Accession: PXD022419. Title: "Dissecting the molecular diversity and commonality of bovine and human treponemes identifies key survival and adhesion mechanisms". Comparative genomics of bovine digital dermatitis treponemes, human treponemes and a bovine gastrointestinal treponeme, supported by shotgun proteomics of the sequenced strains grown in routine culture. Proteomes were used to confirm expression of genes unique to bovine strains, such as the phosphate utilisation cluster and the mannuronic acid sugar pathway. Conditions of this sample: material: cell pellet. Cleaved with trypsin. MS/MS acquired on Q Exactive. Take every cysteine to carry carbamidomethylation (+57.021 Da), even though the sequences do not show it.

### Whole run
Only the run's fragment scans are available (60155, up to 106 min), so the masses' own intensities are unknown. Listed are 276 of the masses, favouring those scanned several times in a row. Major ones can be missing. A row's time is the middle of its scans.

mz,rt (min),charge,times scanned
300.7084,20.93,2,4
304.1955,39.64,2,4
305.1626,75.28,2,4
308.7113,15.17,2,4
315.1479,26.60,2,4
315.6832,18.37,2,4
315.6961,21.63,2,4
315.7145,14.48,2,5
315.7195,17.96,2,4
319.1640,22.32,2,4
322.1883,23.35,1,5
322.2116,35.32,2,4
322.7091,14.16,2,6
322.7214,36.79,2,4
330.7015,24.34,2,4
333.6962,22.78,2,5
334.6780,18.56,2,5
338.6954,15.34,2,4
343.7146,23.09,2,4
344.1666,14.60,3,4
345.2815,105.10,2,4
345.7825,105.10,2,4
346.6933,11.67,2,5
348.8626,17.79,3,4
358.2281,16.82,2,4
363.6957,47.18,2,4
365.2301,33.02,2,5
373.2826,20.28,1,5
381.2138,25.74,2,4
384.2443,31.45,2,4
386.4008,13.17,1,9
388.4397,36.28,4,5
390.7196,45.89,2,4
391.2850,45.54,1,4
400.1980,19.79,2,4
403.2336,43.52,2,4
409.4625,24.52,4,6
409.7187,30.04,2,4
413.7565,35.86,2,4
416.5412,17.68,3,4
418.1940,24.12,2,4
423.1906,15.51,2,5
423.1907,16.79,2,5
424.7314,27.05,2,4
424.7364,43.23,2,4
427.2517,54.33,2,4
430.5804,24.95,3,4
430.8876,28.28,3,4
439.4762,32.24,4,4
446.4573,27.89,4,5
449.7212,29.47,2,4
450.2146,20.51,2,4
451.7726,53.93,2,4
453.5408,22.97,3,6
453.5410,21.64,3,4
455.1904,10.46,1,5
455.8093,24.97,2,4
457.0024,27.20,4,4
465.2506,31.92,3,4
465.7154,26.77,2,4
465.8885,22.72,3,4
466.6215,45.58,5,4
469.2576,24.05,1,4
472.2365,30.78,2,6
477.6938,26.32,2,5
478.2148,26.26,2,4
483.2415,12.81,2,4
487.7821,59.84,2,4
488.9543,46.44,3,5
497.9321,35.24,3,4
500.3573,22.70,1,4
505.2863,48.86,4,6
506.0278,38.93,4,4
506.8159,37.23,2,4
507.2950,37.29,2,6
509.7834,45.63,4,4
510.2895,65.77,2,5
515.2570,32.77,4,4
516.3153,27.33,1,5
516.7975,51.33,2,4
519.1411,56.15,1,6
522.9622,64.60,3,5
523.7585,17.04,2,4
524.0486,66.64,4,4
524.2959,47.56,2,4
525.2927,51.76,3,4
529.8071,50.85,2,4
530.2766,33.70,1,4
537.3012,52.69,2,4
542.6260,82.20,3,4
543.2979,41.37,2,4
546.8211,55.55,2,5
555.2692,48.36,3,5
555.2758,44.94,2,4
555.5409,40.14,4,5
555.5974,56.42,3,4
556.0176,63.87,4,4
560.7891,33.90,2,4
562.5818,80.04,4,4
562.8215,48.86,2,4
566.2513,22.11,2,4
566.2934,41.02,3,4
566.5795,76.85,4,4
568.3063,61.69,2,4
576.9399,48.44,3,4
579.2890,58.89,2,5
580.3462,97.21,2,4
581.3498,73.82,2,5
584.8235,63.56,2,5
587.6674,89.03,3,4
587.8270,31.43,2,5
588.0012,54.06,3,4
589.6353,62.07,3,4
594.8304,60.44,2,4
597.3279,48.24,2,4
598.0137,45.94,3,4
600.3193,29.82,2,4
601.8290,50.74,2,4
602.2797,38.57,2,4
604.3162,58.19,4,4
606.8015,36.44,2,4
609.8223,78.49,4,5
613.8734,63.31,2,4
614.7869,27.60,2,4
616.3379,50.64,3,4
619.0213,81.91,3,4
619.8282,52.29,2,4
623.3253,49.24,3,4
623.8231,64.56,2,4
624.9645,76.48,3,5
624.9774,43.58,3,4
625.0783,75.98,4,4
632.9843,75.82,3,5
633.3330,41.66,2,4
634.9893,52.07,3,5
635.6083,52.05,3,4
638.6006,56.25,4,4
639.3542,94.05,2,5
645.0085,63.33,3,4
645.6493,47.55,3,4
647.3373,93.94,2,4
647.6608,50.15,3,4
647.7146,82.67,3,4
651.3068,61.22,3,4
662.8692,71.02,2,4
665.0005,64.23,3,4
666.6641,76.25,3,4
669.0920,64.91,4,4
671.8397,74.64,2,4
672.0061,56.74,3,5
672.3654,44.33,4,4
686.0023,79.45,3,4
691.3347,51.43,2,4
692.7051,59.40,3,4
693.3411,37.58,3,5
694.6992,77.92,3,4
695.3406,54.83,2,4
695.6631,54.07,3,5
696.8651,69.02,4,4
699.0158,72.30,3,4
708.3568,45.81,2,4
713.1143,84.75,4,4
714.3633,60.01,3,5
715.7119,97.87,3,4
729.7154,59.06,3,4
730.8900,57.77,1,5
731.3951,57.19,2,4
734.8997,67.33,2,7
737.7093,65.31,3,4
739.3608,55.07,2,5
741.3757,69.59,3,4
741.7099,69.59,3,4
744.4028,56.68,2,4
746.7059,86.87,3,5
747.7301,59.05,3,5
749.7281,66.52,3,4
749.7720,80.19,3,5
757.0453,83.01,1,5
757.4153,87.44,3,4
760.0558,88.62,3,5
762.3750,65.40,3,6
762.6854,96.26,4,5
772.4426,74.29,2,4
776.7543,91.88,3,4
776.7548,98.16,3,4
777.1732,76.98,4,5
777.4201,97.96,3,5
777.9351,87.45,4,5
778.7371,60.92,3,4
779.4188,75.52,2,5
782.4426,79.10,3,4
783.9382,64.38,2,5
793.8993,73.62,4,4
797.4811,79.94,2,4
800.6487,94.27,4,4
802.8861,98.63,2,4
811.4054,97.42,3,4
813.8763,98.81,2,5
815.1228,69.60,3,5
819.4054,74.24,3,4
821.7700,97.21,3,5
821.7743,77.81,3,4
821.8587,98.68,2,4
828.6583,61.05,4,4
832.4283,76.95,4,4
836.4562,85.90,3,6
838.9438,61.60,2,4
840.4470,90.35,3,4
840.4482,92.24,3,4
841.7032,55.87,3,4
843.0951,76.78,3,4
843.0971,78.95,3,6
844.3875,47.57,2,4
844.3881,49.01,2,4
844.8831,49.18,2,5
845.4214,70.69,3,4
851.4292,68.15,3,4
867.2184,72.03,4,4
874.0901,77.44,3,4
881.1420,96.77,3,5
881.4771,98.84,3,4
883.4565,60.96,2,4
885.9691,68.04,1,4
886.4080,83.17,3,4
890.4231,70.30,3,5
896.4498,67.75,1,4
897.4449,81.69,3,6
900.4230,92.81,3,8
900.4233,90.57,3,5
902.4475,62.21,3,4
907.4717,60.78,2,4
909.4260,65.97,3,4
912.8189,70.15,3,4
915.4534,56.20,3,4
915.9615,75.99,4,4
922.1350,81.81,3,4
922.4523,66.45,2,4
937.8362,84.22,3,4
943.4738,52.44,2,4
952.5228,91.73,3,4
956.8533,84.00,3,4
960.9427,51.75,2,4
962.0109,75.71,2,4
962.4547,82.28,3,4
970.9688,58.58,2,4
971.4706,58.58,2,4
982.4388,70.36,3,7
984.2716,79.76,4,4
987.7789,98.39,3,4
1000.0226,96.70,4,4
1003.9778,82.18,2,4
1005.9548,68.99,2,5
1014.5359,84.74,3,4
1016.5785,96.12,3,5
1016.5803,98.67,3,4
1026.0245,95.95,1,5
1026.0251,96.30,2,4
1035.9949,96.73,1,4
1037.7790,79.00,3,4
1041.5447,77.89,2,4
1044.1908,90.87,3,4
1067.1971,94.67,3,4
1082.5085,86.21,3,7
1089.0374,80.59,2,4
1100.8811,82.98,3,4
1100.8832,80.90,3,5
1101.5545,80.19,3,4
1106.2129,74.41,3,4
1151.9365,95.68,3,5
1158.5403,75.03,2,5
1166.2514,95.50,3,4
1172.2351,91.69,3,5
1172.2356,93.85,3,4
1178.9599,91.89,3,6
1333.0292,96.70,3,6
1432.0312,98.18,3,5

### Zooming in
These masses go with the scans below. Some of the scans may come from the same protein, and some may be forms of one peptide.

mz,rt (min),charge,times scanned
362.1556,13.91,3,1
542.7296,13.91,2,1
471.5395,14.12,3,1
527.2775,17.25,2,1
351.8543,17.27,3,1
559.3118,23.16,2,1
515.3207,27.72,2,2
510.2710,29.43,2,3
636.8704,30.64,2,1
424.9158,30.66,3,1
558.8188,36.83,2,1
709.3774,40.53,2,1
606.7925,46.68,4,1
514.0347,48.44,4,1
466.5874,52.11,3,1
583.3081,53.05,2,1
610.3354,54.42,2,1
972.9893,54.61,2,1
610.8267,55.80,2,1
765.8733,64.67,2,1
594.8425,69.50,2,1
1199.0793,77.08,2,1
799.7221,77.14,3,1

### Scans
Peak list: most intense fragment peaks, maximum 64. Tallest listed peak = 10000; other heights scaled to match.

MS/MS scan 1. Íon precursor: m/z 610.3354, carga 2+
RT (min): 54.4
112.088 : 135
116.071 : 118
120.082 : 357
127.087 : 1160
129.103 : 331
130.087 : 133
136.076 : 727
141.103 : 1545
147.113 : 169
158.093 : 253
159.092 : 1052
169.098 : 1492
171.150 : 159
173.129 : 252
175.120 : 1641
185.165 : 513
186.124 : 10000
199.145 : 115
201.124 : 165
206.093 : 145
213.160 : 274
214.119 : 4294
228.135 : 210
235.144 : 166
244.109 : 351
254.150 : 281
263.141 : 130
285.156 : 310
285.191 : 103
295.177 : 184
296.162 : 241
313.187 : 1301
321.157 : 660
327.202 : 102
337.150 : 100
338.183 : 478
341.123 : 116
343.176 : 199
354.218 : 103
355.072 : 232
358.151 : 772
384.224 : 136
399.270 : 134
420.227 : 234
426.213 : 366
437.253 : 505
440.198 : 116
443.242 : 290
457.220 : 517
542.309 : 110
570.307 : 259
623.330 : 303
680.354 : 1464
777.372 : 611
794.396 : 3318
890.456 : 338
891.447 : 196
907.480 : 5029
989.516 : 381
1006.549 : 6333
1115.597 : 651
Fragment ions: Imm-R-NH3 112.09 | Imm-Y 136.08 | y1-NH3 158.09 | Imm-W 159.09 | int. VV-CO 171.15 | y1 175.12 | int. VL-CO 185.17 | a2 186.12 | int. VV 199.15 | int. VL 213.16 | b2 214.12 | int. LN 228.14 | int. VY-CO 235.14 | int. GW 244.11 | int. VY 263.14 | int. LNG 285.16 | a3 285.19 | b3-H2O 295.18 | b3-NH3 296.16 | b3 313.19 | y2-NH3 321.16 | int. VLN 327.20 | y2 338.18 | int. GWV 343.18 | int. NGW 358.15 | int. VLNG 384.22 | y3-NH3 420.23 | y3 437.25 | int. NGWV 457.22 | y4 623.33 | y5 680.35 | y6-NH3 777.37 | y6 794.40 | y7-NH3 890.46 | y7 907.48 | y8-NH3 989.52 | y8 1006.55
Possible sequences: {"NVVLNGWVYR": 0.99}
From: Aspartate--tRNA ligase (aspS, A0A0B7GXJ0, Treponema phagedenis)

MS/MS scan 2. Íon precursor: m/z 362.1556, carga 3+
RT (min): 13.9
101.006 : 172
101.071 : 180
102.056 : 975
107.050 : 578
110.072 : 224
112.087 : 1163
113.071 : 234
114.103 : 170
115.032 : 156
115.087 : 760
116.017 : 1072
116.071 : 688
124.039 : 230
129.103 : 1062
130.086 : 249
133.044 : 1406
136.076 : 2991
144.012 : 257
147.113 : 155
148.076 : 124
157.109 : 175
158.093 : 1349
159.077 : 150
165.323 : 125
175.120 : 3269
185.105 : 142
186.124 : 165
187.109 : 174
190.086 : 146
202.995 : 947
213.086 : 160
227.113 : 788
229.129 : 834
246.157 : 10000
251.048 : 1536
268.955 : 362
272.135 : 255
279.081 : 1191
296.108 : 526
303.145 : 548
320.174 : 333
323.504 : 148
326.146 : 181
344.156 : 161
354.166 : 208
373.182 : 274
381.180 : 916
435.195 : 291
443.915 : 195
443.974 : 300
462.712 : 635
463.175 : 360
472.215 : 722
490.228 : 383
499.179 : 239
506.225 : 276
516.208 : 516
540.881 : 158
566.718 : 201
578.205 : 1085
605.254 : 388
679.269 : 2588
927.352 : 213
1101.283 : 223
Fragment ions: Imm-E 102.06 | Imm-R-NH3 112.09 | a1 133.04 | Imm-Y 136.08 | y1-H2O 157.11 | y1-NH3 158.09 | y1 175.12 | y2-NH3 229.13 | y2 246.16 | int. RD 272.14 | a2 296.11 | int. YR 320.17 | y3-NH3 344.16 | y6 2+ 381.18 | y7 2+ 462.71 | b3-NH3 463.18 | y4-H2O 472.22 | y4 490.23 | int. RDED 516.21 | b4-NH3 578.21 | y5 605.25
Possible sequences: {"CYRDEDAR": 0.99}
From: Aspartate--tRNA ligase (aspS, A0A0B7GXJ0, Treponema phagedenis)

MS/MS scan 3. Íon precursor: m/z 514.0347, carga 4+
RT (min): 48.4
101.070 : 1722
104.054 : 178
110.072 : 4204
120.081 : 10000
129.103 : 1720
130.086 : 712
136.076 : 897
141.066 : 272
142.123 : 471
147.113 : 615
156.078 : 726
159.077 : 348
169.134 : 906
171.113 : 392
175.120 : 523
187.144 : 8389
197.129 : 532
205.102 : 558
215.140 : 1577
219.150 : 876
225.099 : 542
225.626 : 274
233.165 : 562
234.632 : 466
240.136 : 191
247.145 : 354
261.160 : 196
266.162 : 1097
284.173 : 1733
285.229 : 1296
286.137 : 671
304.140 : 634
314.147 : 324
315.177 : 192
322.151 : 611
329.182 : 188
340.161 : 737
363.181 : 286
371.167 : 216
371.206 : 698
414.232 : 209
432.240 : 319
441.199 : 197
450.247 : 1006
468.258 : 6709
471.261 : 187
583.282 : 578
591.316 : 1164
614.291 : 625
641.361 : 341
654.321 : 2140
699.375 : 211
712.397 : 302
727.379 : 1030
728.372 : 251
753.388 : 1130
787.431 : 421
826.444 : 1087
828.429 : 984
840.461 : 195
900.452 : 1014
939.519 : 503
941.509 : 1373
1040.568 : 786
Fragment ions: Imm-Q 101.07 | Imm-H 110.07 | Imm-F 120.08 | y1-H2O 129.10 | y1-NH3 130.09 | y1 147.11 | int. VA 171.11 | a2 187.14 | b2-H2O 197.13 | b2 215.14 | int. FV-CO 219.15 | int. SH 225.10 | y4-H2O 2+ 225.63 | int. LF-CO 233.17 | y4 2+ 234.63 | int. FV 247.15 | int. LF 261.16 | y2-H2O 266.16 | y2 284.17 | int. PSH-H2O 304.14 | int. NAQ 314.15 | int. PSH 322.15 | b3 329.18 | y3 371.21 | y4-H2O 450.25 | y4 468.26 | b9 2+ 471.26 | y5 583.28 | y6 654.32 | y13 2+ 699.38 | y7 753.39 | b8 828.43 | y8 900.45 | b9 941.51 | b10 1040.57
Possible sequences: {"TLNAQKGDLVLFVADPSHK": 0.99}
From: Aspartate--tRNA ligase (aspS, A0A0B7GXJ0, Treponema phagedenis)

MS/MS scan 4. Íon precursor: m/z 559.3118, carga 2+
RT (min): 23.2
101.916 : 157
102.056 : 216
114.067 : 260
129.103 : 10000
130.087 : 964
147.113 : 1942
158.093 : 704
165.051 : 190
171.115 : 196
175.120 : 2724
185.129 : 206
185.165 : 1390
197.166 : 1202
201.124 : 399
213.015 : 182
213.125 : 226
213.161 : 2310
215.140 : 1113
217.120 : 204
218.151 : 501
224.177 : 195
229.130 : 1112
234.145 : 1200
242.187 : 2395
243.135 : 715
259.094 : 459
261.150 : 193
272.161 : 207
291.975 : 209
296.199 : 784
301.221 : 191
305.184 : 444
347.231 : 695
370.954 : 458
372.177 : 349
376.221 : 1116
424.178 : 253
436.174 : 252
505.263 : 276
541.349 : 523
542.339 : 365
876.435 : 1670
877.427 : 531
Fragment ions: Imm-E 102.06 | y1-H2O 129.10 | y1-NH3 130.09 | y1 147.11 | y2-NH3 201.12 | y2 218.15 | b2-H2O 224.18 | b2 242.19 | y3 305.18 | int. IEE 372.18 | y4 376.22 | y5 505.26 | y8 876.44
Possible sequences: {"KIEELEASAK": 0.99}
From: Aspartate--tRNA ligase (aspS, A0A0B7GXJ0, Treponema phagedenis)

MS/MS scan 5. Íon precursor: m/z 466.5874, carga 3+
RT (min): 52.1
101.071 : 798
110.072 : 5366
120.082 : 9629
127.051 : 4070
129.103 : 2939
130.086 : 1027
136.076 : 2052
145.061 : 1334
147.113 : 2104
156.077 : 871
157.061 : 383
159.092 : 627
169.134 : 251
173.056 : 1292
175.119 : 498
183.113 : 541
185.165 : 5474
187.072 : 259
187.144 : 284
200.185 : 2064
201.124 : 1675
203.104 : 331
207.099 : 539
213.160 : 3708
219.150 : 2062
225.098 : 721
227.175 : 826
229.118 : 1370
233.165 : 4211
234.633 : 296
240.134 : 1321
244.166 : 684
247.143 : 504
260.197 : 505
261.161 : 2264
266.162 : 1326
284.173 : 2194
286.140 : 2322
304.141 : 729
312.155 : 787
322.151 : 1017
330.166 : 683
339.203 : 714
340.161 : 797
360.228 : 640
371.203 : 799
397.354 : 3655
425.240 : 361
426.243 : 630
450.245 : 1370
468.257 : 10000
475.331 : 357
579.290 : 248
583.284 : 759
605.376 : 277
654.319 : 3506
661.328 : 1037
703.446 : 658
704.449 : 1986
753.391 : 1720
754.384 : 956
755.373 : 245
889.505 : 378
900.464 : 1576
Against scan 3, this peptide measures about 655.37 Da lighter. Shared peaks include that scan's y2, y3, y4, y4 2+, y5, y6, y7 and y8. Moved by the same mass: that scan's b8 to 173.06 (b2 here), b9 to 286.14 (b3 here).
Fragment ions: Imm-H 110.07 | Imm-F 120.08 | y1-H2O 129.10 | y1-NH3 130.09 | a2 145.06 | y1 147.11 | b2 173.06 | int. LV-CO 185.17 | int. AD 187.07 | int. DL-CO 201.12 | int. LV 213.16 | int. FV-CO 219.15 | int. SH 225.10 | int. DL 229.12 | int. LF-CO 233.17 | y4 2+ 234.63 | int. FV 247.14 | int. LF 261.16 | y2-H2O 266.16 | y2 284.17 | b3 286.14 | int. PSH-H2O 304.14 | int. PSH 322.15 | int. VLF 360.23 | y3 371.20 | y4-H2O 450.25 | y4 468.26 | y5 583.28 | y6 654.32 | y7 753.39 | y8 900.46
Possible sequences: {"GDLVLFVADPSHK": 0.99}
From: Aspartate--tRNA ligase (aspS, A0A0B7GXJ0, Treponema phagedenis)

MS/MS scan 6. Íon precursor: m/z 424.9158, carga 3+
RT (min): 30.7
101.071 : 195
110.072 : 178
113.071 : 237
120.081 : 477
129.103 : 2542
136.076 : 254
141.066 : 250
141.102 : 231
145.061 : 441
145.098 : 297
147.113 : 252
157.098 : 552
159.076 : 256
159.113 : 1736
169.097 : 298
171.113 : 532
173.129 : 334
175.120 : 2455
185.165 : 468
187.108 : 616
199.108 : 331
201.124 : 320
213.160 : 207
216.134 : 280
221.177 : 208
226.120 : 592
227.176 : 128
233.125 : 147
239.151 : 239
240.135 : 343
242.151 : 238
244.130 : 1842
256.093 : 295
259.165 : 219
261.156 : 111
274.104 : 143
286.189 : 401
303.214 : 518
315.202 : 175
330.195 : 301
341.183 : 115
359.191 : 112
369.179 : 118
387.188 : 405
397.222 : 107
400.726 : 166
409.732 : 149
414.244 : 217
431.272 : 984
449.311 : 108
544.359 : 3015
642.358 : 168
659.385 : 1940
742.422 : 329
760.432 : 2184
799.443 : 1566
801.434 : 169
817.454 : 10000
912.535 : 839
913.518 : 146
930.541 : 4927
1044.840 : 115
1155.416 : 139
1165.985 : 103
Fragment ions: Imm-Q 101.07 | int. GV-CO 129.10 | int. GT-H2O 141.07 | int. SG 145.06 | int. GV 157.10 | int. GT 159.08 | a2 159.11 | b2-H2O 169.10 | int. LG 171.11 | y1 175.12 | int. VL-CO 185.17 | b2 187.11 | int. VL 213.16 | a3 216.13 | b3-H2O 226.12 | int. IQ 242.15 | b3 244.13 | int. GTD-H2O 256.09 | int. GTD 274.10 | y2-NH3 286.19 | y2 303.21 | y5 2+ 330.20 | int. LGTD 387.19 | y3-NH3 414.24 | y3 431.27 | y4 544.36 | y5-NH3 642.36 | y5 659.39 | y6-H2O 742.42 | y6 760.43 | y7-H2O 799.44 | y7 817.45 | y8-H2O 912.54 | y8-NH3 913.52 | y8 930.54
Possible sequences: {"VSGVLGTDIQKR": 0.99}
From: ABC transporter permease (FUT82_05585, A0A0B7H1P9, Treponema phagedenis)

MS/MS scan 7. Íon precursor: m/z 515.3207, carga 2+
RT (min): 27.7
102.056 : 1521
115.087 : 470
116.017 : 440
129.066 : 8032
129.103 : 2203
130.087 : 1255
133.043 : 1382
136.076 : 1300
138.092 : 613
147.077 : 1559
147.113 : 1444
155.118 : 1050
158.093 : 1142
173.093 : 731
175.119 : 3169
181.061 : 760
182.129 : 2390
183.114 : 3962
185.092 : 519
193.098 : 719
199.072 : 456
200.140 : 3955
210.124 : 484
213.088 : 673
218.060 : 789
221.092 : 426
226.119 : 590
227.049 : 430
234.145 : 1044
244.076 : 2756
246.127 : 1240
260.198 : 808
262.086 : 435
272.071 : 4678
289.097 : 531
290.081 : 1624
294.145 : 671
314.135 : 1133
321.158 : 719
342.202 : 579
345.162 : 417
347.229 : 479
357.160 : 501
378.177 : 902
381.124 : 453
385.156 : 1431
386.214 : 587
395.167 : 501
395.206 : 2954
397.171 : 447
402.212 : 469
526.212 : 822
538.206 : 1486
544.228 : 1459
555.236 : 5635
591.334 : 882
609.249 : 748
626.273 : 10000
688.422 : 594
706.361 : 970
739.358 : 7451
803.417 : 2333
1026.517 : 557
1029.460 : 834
Fragment ions: Imm-E 102.06 | y1-H2O 129.10 | y1-NH3 130.09 | y1 147.11 | y2 234.15 | y3 347.23 | y6 688.42
Possible sequences: {"VNKLEVLSK": 0.90}
From: Aspartate--tRNA ligase (aspS, A0A0B7GXJ0, Treponema phagedenis)
Another precursor seems to contribute: ECLACGYR, 2+, precursor 514.72. Ions: y1 175.12 | b2 290.08 | y3 395.21 | y4 555.24 | y5 626.27 | y6 739.36

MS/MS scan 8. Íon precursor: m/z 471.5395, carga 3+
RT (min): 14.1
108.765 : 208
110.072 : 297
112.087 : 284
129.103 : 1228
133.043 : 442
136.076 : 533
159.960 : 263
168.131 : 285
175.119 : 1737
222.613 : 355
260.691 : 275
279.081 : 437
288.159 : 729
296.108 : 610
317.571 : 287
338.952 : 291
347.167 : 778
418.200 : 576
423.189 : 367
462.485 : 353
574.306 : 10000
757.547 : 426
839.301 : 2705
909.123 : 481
Fragment ions: Imm-R-NH3 112.09 | a1 133.04 | Imm-Y 136.08 | y1 175.12 | a2 296.11 | y3 347.17 | y5 574.31 | b6 839.30
Possible sequences: {"CYRDEDARGDR": 0.90}
From: Aspartate--tRNA ligase (aspS, A0A0B7GXJ0, Treponema phagedenis)

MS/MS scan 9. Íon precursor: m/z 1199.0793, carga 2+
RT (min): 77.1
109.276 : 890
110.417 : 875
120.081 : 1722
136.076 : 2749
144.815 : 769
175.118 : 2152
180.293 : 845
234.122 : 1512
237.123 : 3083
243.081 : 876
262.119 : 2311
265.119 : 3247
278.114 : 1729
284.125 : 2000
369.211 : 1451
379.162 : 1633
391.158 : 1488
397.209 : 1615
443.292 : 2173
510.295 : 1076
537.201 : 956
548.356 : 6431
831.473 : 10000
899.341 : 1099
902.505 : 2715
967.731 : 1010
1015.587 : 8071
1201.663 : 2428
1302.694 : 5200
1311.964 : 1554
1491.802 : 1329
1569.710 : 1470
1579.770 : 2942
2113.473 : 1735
Fragment ions: Imm-F 120.08 | Imm-Y 136.08 | y1 175.12 | int. NF-CO 234.12 | a2 237.12 | int. NF 262.12 | b2 265.12 | int. YN 278.11 | int. PAD 284.13 | b3 379.16 | int. DLAP 397.21 | int. PADII 510.30 | y4 548.36 | y7 831.47 | y8 902.51 | y9 1015.59 | y11 1201.66 | y12 1302.69
Possible sequences: {"TYNFEYNYTADLAPADIIFR": 0.90}
From: ABC transporter permease (FUT82_05585, A0A0B7H1P9, Treponema phagedenis)

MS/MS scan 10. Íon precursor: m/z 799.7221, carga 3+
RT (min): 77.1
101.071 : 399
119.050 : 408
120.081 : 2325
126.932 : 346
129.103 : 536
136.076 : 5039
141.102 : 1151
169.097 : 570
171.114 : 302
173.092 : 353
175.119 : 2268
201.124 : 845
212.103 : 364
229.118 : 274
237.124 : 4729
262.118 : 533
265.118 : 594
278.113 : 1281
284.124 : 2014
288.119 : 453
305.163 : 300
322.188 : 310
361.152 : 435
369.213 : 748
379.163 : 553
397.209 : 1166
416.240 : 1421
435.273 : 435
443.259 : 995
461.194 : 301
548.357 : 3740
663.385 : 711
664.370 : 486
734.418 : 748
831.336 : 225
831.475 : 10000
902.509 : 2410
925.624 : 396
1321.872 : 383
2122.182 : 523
The same neutral mass as scan 9, in a different charge state and at about the same time. Recurring here: scan 9's b2, b3, y1, y4, y7 and y8.
Fragment ions: Imm-F 120.08 | Imm-Y 136.08 | int. AP-CO 141.10 | int. AP 169.10 | int. TA 173.09 | y1 175.12 | int. DL-CO 201.12 | int. DL 229.12 | a2 237.12 | int. NF 262.12 | b2 265.12 | int. YN 278.11 | int. PAD 284.12 | int. TAD 288.12 | y2-NH3 305.16 | y2 322.19 | b3-H2O 361.15 | b3 379.16 | int. DLAP 397.21 | y7 2+ 416.24 | y3 435.27 | y4 548.36 | y5 663.39 | y6 734.42 | y7 831.48 | y8 902.51
Possible sequences: {"TYNFEYNYTADLAPADIIFR": 0.99}
From: ABC transporter permease (FUT82_05585, A0A0B7H1P9, Treponema phagedenis)

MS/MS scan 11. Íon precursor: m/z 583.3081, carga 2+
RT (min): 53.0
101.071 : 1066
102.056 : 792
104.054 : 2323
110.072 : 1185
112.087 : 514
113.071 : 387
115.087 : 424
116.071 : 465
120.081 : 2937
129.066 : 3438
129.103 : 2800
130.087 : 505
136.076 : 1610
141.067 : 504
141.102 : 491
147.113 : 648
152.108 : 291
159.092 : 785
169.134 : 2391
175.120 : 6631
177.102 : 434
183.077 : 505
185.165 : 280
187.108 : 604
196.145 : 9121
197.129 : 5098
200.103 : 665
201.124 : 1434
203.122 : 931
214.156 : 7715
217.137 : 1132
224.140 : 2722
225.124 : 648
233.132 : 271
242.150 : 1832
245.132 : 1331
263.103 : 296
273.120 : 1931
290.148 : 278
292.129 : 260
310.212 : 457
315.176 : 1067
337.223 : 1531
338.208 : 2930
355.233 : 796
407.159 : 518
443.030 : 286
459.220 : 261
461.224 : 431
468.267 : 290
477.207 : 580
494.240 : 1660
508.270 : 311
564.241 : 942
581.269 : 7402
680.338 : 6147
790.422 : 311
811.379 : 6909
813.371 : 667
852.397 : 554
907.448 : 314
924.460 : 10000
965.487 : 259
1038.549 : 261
Fragment ions: a1 101.07 | Imm-M 104.05 | Imm-R-NH3 112.09 | Imm-F 120.08 | y1 175.12 | int. VS 187.11 | a2 214.16 | int. LM-CO 217.14 | b2-H2O 224.14 | b2-NH3 225.12 | b2 242.15 | int. LM 245.13 | int. FD 263.10 | y2-NH3 273.12 | y2 290.15 | int. SGF 292.13 | b3-H2O 337.22 | b3-NH3 338.21 | b3 355.23 | int. SGFD 407.16 | b4-H2O 468.27 | y4-NH3 477.21 | y4 494.24 | y5-NH3 564.24 | y5 581.27 | y6 680.34 | y7 811.38 | y8 924.46
Possible sequences: {"QILMVSGFDR": 0.99}
From: Aspartate--tRNA ligase (aspS, A0A0B7GXJ0, Treponema phagedenis)

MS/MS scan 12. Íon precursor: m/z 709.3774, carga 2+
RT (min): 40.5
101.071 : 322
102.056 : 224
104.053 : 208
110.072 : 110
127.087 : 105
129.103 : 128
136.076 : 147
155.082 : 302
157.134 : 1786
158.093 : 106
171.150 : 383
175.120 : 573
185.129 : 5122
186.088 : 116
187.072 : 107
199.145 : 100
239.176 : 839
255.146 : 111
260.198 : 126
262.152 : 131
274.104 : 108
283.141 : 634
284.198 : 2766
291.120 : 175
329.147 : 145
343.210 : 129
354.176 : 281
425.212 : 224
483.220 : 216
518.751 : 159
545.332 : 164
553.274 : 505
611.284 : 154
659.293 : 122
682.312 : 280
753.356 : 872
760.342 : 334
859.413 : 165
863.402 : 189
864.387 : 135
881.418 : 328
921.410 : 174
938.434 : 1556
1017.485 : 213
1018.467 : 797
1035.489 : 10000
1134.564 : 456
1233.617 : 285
Fragment ions: Imm-Q 101.07 | Imm-E 102.06 | int. PG-CO 127.09 | Imm-Y 136.08 | int. PG 155.08 | a2 157.13 | y1-NH3 158.09 | int. VV-CO 171.15 | y1 175.12 | b2 185.13 | int. GQ 186.09 | int. VV 199.15 | y2 262.15 | int. PGQ 283.14 | b3 284.20 | int. QAE 329.15 | int. PGQA 354.18 | y3 425.21 | int. PGQAE 483.22 | y4 553.27 | int. PGQAEQ 611.28 | y5 682.31 | y6 753.36 | y7-H2O 863.40 | y7-NH3 864.39 | y7 881.42 | y8-NH3 921.41 | y8 938.43 | y9-H2O 1017.49 | y9-NH3 1018.47 | y9 1035.49 | y10 1134.56 | y11 1233.62
Possible sequences: {"ALVVPGQAEQYSR": 0.99}
From: Aspartate--tRNA ligase (aspS, A0A0B7GXJ0, Treponema phagedenis)

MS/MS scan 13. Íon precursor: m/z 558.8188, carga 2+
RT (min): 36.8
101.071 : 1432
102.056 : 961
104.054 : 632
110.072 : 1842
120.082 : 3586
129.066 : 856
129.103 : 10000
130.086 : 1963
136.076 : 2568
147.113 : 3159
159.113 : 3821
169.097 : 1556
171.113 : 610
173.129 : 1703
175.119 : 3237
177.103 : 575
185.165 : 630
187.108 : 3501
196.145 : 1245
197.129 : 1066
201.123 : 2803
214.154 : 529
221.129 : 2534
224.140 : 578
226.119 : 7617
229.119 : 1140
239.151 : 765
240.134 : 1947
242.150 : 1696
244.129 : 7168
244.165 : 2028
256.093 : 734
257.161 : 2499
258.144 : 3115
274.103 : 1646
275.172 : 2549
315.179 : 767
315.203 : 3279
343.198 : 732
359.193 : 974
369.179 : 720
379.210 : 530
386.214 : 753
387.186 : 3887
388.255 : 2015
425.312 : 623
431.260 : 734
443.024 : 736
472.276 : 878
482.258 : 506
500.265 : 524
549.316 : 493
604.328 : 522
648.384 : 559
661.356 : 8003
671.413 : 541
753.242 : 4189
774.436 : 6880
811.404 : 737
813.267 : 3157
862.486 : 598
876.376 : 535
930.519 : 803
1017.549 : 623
Relative to scan 6, the neutral mass is about 156.10 Da lighter. The peaks in common include scan 6's b2 and b3. Moved by the same mass: that scan's y2 to 147.11 (y1 here), y3 to 275.17 (y2 here), y4 to 388.26 (y3 here), y6 to 604.33 (y5 here), y7 to 661.36 (y6 here).
Fragment ions: Imm-Q 101.07 | y1-H2O 129.10 | y1-NH3 130.09 | y1 147.11 | a2 159.11 | b2-H2O 169.10 | int. LG 171.11 | b2 187.11 | int. DI-CO 201.12 | int. IQ-CO 214.15 | b3-H2O 226.12 | int. DI 229.12 | int. IQ 242.15 | b3 244.13 | int. GTD-H2O 256.09 | y2-H2O 257.16 | y2-NH3 258.14 | int. GTD 274.10 | y2 275.17 | a4 315.20 | b4 343.20 | y7-NH3 2+ 379.21 | int. LGTD 387.19 | y3 388.26 | y5 604.33 | y6 661.36 | y7 774.44 | y9 930.52
Possible sequences: {"VSGVLGTDIQK": 0.99}
From: ABC transporter permease (FUT82_05585, A0A0B7H1P9, Treponema phagedenis)

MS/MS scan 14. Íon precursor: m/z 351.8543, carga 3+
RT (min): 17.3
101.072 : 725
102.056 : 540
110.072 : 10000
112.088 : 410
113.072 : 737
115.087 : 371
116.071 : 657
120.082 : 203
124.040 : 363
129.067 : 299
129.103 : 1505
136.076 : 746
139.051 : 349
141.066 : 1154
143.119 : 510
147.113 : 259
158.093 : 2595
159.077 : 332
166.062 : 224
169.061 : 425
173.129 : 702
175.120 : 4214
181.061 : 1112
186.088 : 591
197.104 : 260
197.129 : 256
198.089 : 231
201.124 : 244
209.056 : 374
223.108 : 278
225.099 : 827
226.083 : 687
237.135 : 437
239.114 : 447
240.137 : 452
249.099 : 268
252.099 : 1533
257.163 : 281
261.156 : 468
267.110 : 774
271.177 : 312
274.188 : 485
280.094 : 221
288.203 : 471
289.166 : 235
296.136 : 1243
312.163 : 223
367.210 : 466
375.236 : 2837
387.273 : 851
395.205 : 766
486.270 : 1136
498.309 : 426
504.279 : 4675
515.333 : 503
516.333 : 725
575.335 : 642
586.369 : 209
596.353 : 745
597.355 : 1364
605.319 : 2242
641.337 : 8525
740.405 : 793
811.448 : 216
Fragment ions: a1 101.07 | Imm-E 102.06 | Imm-H 110.07 | Imm-R-NH3 112.09 | y1-NH3 158.09 | int. SI-CO 173.13 | y1 175.12 | int. NA 186.09 | int. SI 201.12 | b2-H2O 225.10 | b2-NH3 226.08 | int. VH 237.14 | int. HE-CO 239.11 | int. HE-H2O 249.10 | int. HE 267.11 | y2-NH3 271.18 | y2 288.20 | b3-H2O 296.14 | y5-H2O 2+ 312.16 | y3 375.24 | b4-H2O 395.21 | y4-H2O 486.27 | y4 504.28 | y5 641.34 | y6 740.41 | y7 811.45
Possible sequences: {"QNAVHESIR": 0.99}
From: ABC transporter permease (FUT82_05585, A0A0B7H1P9, Treponema phagedenis)

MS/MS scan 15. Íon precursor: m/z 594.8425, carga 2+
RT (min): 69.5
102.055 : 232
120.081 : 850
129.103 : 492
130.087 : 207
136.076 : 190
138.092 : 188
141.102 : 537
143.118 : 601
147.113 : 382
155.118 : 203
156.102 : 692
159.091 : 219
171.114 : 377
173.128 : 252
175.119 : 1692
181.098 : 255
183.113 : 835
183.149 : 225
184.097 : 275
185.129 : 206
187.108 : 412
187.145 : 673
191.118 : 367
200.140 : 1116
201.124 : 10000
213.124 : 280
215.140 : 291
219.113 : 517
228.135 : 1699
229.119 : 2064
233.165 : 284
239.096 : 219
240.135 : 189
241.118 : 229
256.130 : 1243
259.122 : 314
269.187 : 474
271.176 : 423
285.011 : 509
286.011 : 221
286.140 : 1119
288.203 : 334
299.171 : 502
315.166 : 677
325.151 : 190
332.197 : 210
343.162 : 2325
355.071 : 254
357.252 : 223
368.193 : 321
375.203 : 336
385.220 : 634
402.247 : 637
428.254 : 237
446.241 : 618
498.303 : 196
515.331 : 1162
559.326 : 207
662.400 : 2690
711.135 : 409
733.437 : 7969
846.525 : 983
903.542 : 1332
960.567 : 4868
Fragment ions: Imm-F 120.08 | int. LG-CO 143.12 | int. LG 171.11 | y1 175.12 | int. IA 185.13 | int. AF-CO 191.12 | int. IN-CO 200.14 | a2 201.12 | int. AF 219.11 | int. IN 228.14 | b2 229.12 | y2-NH3 271.18 | b3 286.14 | y2 288.20 | int. GGIA 299.17 | a4 315.17 | b4-H2O 325.15 | int. IAF 332.20 | b4 343.16 | int. FIN 375.20 | y3-NH3 385.22 | y3 402.25 | int. AFIN 446.24 | y4-NH3 498.30 | y4 515.33 | y5 662.40 | y6 733.44 | y7 846.53 | y8 903.54 | y9 960.57
Possible sequences: {"DLGGIAFINLR": 0.99}
From: Aspartate--tRNA ligase (aspS, A0A0B7GXJ0, Treponema phagedenis)

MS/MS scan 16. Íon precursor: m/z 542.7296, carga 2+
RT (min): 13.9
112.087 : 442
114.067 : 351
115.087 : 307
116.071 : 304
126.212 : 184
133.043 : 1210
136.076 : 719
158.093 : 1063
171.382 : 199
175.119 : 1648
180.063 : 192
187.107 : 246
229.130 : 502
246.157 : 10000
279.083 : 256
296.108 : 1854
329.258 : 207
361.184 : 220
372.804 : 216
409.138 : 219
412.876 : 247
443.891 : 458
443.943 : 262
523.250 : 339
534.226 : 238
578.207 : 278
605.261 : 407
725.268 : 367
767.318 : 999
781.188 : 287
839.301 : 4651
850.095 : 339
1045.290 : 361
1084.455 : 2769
Against scan 8, this peptide measures about 328.15 Da lighter. Shared peaks include that scan's b6 and y1. Moved by the same mass: that scan's y5 to 246.16 (y2 here).
Fragment ions: Imm-R-NH3 112.09 | a1 133.04 | Imm-Y 136.08 | y1-NH3 158.09 | y1 175.12 | y2-NH3 229.13 | y2 246.16 | a2 296.11 | y3 361.18 | b4-NH3 578.21 | b6 839.30 | parent 1084.46
Possible sequences: {"CYRDEDAR": 0.99}
From: Aspartate--tRNA ligase (aspS, A0A0B7GXJ0, Treponema phagedenis)

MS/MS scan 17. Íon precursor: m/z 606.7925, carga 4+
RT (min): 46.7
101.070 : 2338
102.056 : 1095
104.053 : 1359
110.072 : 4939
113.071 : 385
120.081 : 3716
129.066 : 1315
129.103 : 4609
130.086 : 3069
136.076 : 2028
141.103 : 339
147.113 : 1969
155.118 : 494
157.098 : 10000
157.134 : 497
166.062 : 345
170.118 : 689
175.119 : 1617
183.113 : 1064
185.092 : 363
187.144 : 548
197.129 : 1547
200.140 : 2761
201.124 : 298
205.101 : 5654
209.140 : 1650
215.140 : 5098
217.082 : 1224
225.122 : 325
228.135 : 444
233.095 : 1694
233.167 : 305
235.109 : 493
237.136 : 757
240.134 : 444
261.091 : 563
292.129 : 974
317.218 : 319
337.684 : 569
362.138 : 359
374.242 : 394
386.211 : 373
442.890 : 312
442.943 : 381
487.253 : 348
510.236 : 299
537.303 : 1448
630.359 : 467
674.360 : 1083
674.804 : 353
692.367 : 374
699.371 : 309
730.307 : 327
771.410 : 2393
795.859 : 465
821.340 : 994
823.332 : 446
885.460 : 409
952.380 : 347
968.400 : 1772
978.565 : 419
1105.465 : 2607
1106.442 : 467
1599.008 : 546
Fragment ions: Imm-E 102.06 | Imm-M 104.05 | Imm-H 110.07 | Imm-F 120.08 | y1-H2O 129.10 | y1-NH3 130.09 | Imm-Y 136.08 | y1 147.11 | a2 205.10 | int. GAV 228.14 | b2 233.10 | int. YGA 292.13 | y3 317.22 | y6 2+ 337.68 | b3 362.14 | y4 374.24 | y7 2+ 386.21 | y5 537.30 | y6 674.36 | y7 771.41 | y8 885.46
Possible sequences: {"TMEITDFSEKDEINPHYGAVK": 0.90}
From: ABC transporter permease (FUT82_05585, A0A0B7H1P9, Treponema phagedenis)

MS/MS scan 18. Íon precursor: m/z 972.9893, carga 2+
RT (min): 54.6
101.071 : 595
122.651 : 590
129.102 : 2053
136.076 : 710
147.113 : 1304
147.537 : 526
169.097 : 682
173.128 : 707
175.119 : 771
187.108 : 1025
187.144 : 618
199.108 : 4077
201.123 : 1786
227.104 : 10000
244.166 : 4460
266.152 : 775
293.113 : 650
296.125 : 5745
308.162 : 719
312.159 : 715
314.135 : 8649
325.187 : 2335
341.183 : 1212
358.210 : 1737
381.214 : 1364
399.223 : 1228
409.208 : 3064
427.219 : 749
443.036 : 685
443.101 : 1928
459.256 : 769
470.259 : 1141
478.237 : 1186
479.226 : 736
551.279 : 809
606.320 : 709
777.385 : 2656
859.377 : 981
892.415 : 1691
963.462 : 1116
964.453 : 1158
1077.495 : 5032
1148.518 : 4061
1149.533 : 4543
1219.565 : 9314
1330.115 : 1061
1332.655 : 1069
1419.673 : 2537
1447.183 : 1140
Fragment ions: y1-H2O 129.10 | y1 147.11 | b2-H2O 169.10 | b2 187.11 | y2 244.17 | int. PES-H2O 296.13 | int. PES 314.14 | y3-NH3 341.18 | y3 358.21 | int. SIPE 427.22 | y4 459.26 | y5 606.32 | y7 777.39 | y8 892.42 | y9 963.46 | y10 1077.50 | y11 1148.52 | y12 1219.57 | y13 1332.66 | y14 1419.67
Possible sequences: {"VSIPESIAANADNGFTNPK": 0.99}
From: ABC transporter permease (FUT82_05585, A0A0B7H1P9, Treponema phagedenis)

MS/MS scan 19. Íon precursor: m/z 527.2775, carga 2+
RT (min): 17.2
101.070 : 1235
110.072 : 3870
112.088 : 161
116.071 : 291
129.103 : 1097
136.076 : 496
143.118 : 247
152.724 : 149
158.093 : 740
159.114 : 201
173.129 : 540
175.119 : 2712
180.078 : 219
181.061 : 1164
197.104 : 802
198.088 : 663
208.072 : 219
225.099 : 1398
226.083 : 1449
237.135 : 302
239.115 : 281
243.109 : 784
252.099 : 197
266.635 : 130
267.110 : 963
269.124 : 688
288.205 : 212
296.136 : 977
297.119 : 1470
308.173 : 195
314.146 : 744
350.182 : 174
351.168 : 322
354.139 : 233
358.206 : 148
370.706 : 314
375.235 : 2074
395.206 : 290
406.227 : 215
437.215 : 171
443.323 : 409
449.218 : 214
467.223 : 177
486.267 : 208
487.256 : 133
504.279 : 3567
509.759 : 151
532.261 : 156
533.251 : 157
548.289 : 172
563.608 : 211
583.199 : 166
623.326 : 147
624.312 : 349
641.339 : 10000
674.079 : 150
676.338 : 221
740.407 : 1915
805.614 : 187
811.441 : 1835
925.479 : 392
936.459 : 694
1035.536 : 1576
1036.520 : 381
The same neutral mass as scan 14, in a different charge state and at about the same time. The peaks in common include that scan's y1, y2, y3, y4, y5, y6 and y7.
Fragment ions: a1 101.07 | Imm-H 110.07 | Imm-R-NH3 112.09 | y1-NH3 158.09 | y1 175.12 | b2-H2O 225.10 | b2-NH3 226.08 | int. VH 237.14 | int. HE-CO 239.12 | b2 243.11 | b5-H2O 2+ 266.64 | int. HE 267.11 | y2 288.21 | b3-H2O 296.14 | b3-NH3 297.12 | int. AVH 308.17 | b3 314.15 | int. HES 354.14 | y3-NH3 358.21 | y6 2+ 370.71 | y3 375.24 | b4-H2O 395.21 | y7 2+ 406.23 | int. AVHE 437.22 | int. HESI 467.22 | y4-H2O 486.27 | y4-NH3 487.26 | y4 504.28 | b5-H2O 532.26 | b5-NH3 533.25 | y5-H2O 623.33 | y5-NH3 624.31 | y5 641.34 | y6 740.41 | y7 811.44 | y8 925.48
Possible sequences: {"QNAVHESIR": 0.99}
From: ABC transporter permease (FUT82_05585, A0A0B7H1P9, Treponema phagedenis)

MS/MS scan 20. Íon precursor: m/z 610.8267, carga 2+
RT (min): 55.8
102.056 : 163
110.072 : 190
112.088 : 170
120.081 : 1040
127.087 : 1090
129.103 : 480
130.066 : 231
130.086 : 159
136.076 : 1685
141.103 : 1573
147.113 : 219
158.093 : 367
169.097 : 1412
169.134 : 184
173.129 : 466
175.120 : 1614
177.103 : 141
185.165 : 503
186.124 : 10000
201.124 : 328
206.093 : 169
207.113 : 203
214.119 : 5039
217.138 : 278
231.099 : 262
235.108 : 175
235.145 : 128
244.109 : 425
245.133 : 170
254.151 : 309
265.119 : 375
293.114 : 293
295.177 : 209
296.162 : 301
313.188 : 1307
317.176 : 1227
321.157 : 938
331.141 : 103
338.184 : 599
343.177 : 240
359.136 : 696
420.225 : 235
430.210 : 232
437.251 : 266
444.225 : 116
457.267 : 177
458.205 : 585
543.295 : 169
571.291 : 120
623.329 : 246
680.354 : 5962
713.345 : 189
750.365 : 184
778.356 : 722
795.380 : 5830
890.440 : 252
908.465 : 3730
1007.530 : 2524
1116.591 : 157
Relative to scan 1, the neutral mass is about 0.98 Da heavier. The peaks in common include that scan's b2, b3, y1, y2, y3, y4 and y5. Shifted by that mass: that scan's y6 to 795.38, y7 to 908.47, y8 to 1007.53.
Fragment ions: Imm-R-NH3 112.09 | Imm-Y 136.08 | y1-NH3 158.09 | y1 175.12 | a2 186.12 | b2 214.12 | int. GW 244.11 | b3-H2O 295.18 | b3-NH3 296.16 | b3 313.19 | y2-NH3 321.16 | y2 338.18 | int. GWV 343.18 | int. N(deam)GW 359.14 | y3-NH3 420.23 | y3 437.25 | int. N(deam)GWV 458.21 | y4 623.33 | y5 680.35 | y6-NH3 778.36 | y6 795.38 | y7 908.47 | y8 1007.53
Possible sequences: {"NVVLN(deam)GWVYR": 0.99}
From: Aspartate--tRNA ligase (aspS, A0A0B7GXJ0, Treponema phagedenis)

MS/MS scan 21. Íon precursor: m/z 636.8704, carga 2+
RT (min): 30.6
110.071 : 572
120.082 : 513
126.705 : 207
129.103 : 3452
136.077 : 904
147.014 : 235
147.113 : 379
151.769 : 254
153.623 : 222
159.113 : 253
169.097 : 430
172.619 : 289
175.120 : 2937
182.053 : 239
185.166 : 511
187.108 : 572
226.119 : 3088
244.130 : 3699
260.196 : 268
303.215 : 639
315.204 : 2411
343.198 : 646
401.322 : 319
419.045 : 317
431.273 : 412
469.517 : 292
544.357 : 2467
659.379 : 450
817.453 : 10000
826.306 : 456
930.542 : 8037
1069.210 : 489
The same neutral mass as scan 6, at another charge and at about the same time. The peaks in common include scan 6's b3, y1, y2, y3, y4, y5, y7 and y8.
Fragment ions: a2 159.11 | b2-H2O 169.10 | y1 175.12 | b2 187.11 | b3-H2O 226.12 | b3 244.13 | y2 303.22 | a4 315.20 | b4 343.20 | y3 431.27 | y4 544.36 | y5 659.38 | y7 817.45 | y8 930.54
Possible sequences: {"VSGVLGTDIQKR": 0.99}
From: ABC transporter permease (FUT82_05585, A0A0B7H1P9, Treponema phagedenis)

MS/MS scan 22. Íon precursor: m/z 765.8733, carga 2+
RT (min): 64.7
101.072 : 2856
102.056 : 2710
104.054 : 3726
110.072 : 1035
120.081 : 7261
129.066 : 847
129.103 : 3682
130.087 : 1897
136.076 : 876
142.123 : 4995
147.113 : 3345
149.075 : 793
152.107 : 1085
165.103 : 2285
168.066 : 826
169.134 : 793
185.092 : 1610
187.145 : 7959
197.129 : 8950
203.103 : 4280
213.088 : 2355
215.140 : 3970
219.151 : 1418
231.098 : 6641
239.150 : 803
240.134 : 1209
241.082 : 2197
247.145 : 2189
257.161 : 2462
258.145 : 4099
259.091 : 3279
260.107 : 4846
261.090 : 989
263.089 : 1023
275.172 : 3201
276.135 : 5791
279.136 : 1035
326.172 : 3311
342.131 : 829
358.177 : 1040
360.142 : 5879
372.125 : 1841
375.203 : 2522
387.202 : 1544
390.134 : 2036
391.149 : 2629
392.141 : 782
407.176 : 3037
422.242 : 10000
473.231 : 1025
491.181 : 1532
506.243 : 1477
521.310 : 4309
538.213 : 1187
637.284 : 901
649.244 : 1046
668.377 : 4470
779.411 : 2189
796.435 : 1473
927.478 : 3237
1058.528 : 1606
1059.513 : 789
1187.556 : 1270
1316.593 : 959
Fragment ions: Imm-Q 101.07 | Imm-E 102.06 | Imm-M 104.05 | Imm-F 120.08 | y1-H2O 129.10 | y1-NH3 130.09 | y1 147.11 | a2 187.15 | b2-H2O 197.13 | int. TE-CO 203.10 | int. TE-H2O 213.09 | b2 215.14 | int. FV-CO 219.15 | int. TE 231.10 | int. EE-H2O 241.08 | int. FV 247.15 | y2-H2O 257.16 | y2-NH3 258.15 | int. EE 259.09 | int. MQ 260.11 | int. EM 261.09 | int. MM 263.09 | y2 275.17 | int. QF 276.14 | b3-H2O 326.17 | int. TEE-H2O 342.13 | int. TEE 360.14 | int. EEM-H2O 372.13 | int. QFV 375.20 | int. EEM 390.13 | int. MMQ 391.15 | int. MQF 407.18 | y3 422.24 | b4 473.23 | int. TEEM 491.18 | int. MQFV 506.24 | y4 521.31 | int. MMQF 538.21 | y5 668.38 | y6-NH3 779.41 | y6 796.44 | y7 927.48 | y8 1058.53 | y9 1187.56 | y10 1316.59
Possible sequences: {"ITEEMMQFVFQK": 0.99}
From: Aspartate--tRNA ligase (aspS, A0A0B7GXJ0, Treponema phagedenis)

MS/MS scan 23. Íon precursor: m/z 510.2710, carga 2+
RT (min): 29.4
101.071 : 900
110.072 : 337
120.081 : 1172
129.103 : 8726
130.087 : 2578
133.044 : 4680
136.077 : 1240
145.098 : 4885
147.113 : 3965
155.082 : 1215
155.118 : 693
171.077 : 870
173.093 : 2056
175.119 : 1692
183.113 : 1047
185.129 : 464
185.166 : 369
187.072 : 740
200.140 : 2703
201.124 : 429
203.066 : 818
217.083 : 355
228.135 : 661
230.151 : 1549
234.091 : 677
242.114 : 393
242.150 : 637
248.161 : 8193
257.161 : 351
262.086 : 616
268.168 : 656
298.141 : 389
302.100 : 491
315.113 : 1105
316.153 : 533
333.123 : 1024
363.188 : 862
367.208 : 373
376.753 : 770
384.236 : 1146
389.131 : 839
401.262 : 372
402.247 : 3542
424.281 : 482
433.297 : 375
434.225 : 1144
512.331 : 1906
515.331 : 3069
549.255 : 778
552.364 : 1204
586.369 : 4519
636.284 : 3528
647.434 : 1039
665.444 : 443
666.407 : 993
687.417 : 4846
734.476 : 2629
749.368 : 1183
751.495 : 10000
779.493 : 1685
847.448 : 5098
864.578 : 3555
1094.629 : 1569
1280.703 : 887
Fragment ions: Imm-C(cam) 133.04 | a2 145.10 | b2-H2O 155.08 | b2 173.09 | y1 175.12 | int. ALG 242.15 | y2-NH3 257.16 | b3-H2O 315.11 | b3 333.12 | y4 402.25 | y5 515.33 | y6 586.37 | y7 687.42 | y8 847.45
Possible sequences: {"TACTALGAVR": 0.99}
From: Aspartate--tRNA ligase (aspS, A0A0B7GXJ0, Treponema phagedenis)
Another precursor seems to contribute: NLRKPGILSDADTK, 3+, precursor 509.96. Ions: y1 147.11 | b2 228.14 | y2 248.16 | y3 363.19 | b3 384.24 | y4 434.23 | b4 512.33 | y5 549.26 | y6 636.28 | b6 666.41 | y7 749.37 | b7 779.49 | b10 1094.63 | b12 1280.70

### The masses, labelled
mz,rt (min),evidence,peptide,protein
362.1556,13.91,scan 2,CYRDEDAR,aspS
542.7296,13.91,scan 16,CYRDEDAR,aspS
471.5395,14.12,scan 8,CYRDEDARGDR,aspS
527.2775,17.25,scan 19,QNAVHESIR,ABC transporter permease (A0A0B7H1P9)
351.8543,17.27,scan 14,QNAVHESIR,ABC transporter permease (A0A0B7H1P9)
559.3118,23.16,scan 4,KIEELEASAK,aspS
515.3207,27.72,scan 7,VNKLEVLSK,aspS
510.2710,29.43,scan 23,TACTALGAVR,aspS
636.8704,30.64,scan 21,VSGVLGTDIQKR,ABC transporter permease (A0A0B7H1P9)
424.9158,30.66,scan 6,VSGVLGTDIQKR,ABC transporter permease (A0A0B7H1P9)
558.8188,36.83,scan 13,VSGVLGTDIQK,ABC transporter permease (A0A0B7H1P9)
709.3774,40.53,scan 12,ALVVPGQAEQYSR,aspS
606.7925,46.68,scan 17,TMEITDFSEKDEINPHYGAVK,ABC transporter permease (A0A0B7H1P9)
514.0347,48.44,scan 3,TLNAQKGDLVLFVADPSHK,aspS
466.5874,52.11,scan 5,GDLVLFVADPSHK,aspS
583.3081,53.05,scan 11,QILMVSGFDR,aspS
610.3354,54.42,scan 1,NVVLNGWVYR,aspS
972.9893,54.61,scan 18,VSIPESIAANADNGFTNPK,ABC transporter permease (A0A0B7H1P9)
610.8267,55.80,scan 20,NVVLN(deam)GWVYR,aspS
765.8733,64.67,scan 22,ITEEMMQFVFQK,aspS
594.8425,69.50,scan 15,DLGGIAFINLR,aspS
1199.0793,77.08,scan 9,TYNFEYNYTADLAPADIIFR,ABC transporter permease (A0A0B7H1P9)
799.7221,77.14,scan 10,TYNFEYNYTADLAPADIIFR,ABC transporter permease (A0A0B7H1P9)

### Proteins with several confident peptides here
- Scans 1, 2, 3, 4, 5, 7, 8, 11, 12, 15, 16, 20, 22 and 23: 12 peptides of Aspartate--tRNA ligase (aspS, A0A0B7GXJ0, Treponema phagedenis). These scans cover residues 21-30, 33-43, 101-109, 206-215, 222-232, 254-265, 327-339, 341-350 and 385-413 of its 590 residues.
- Scans 6, 9, 10, 13, 14, 17, 18, 19 and 21: 6 peptides of ABC transporter permease (FUT82_05585, A0A0B7H1P9, Treponema phagedenis). These scans cover residues 82-122, 151-159, 215-233 and 240-251 of its 466 residues.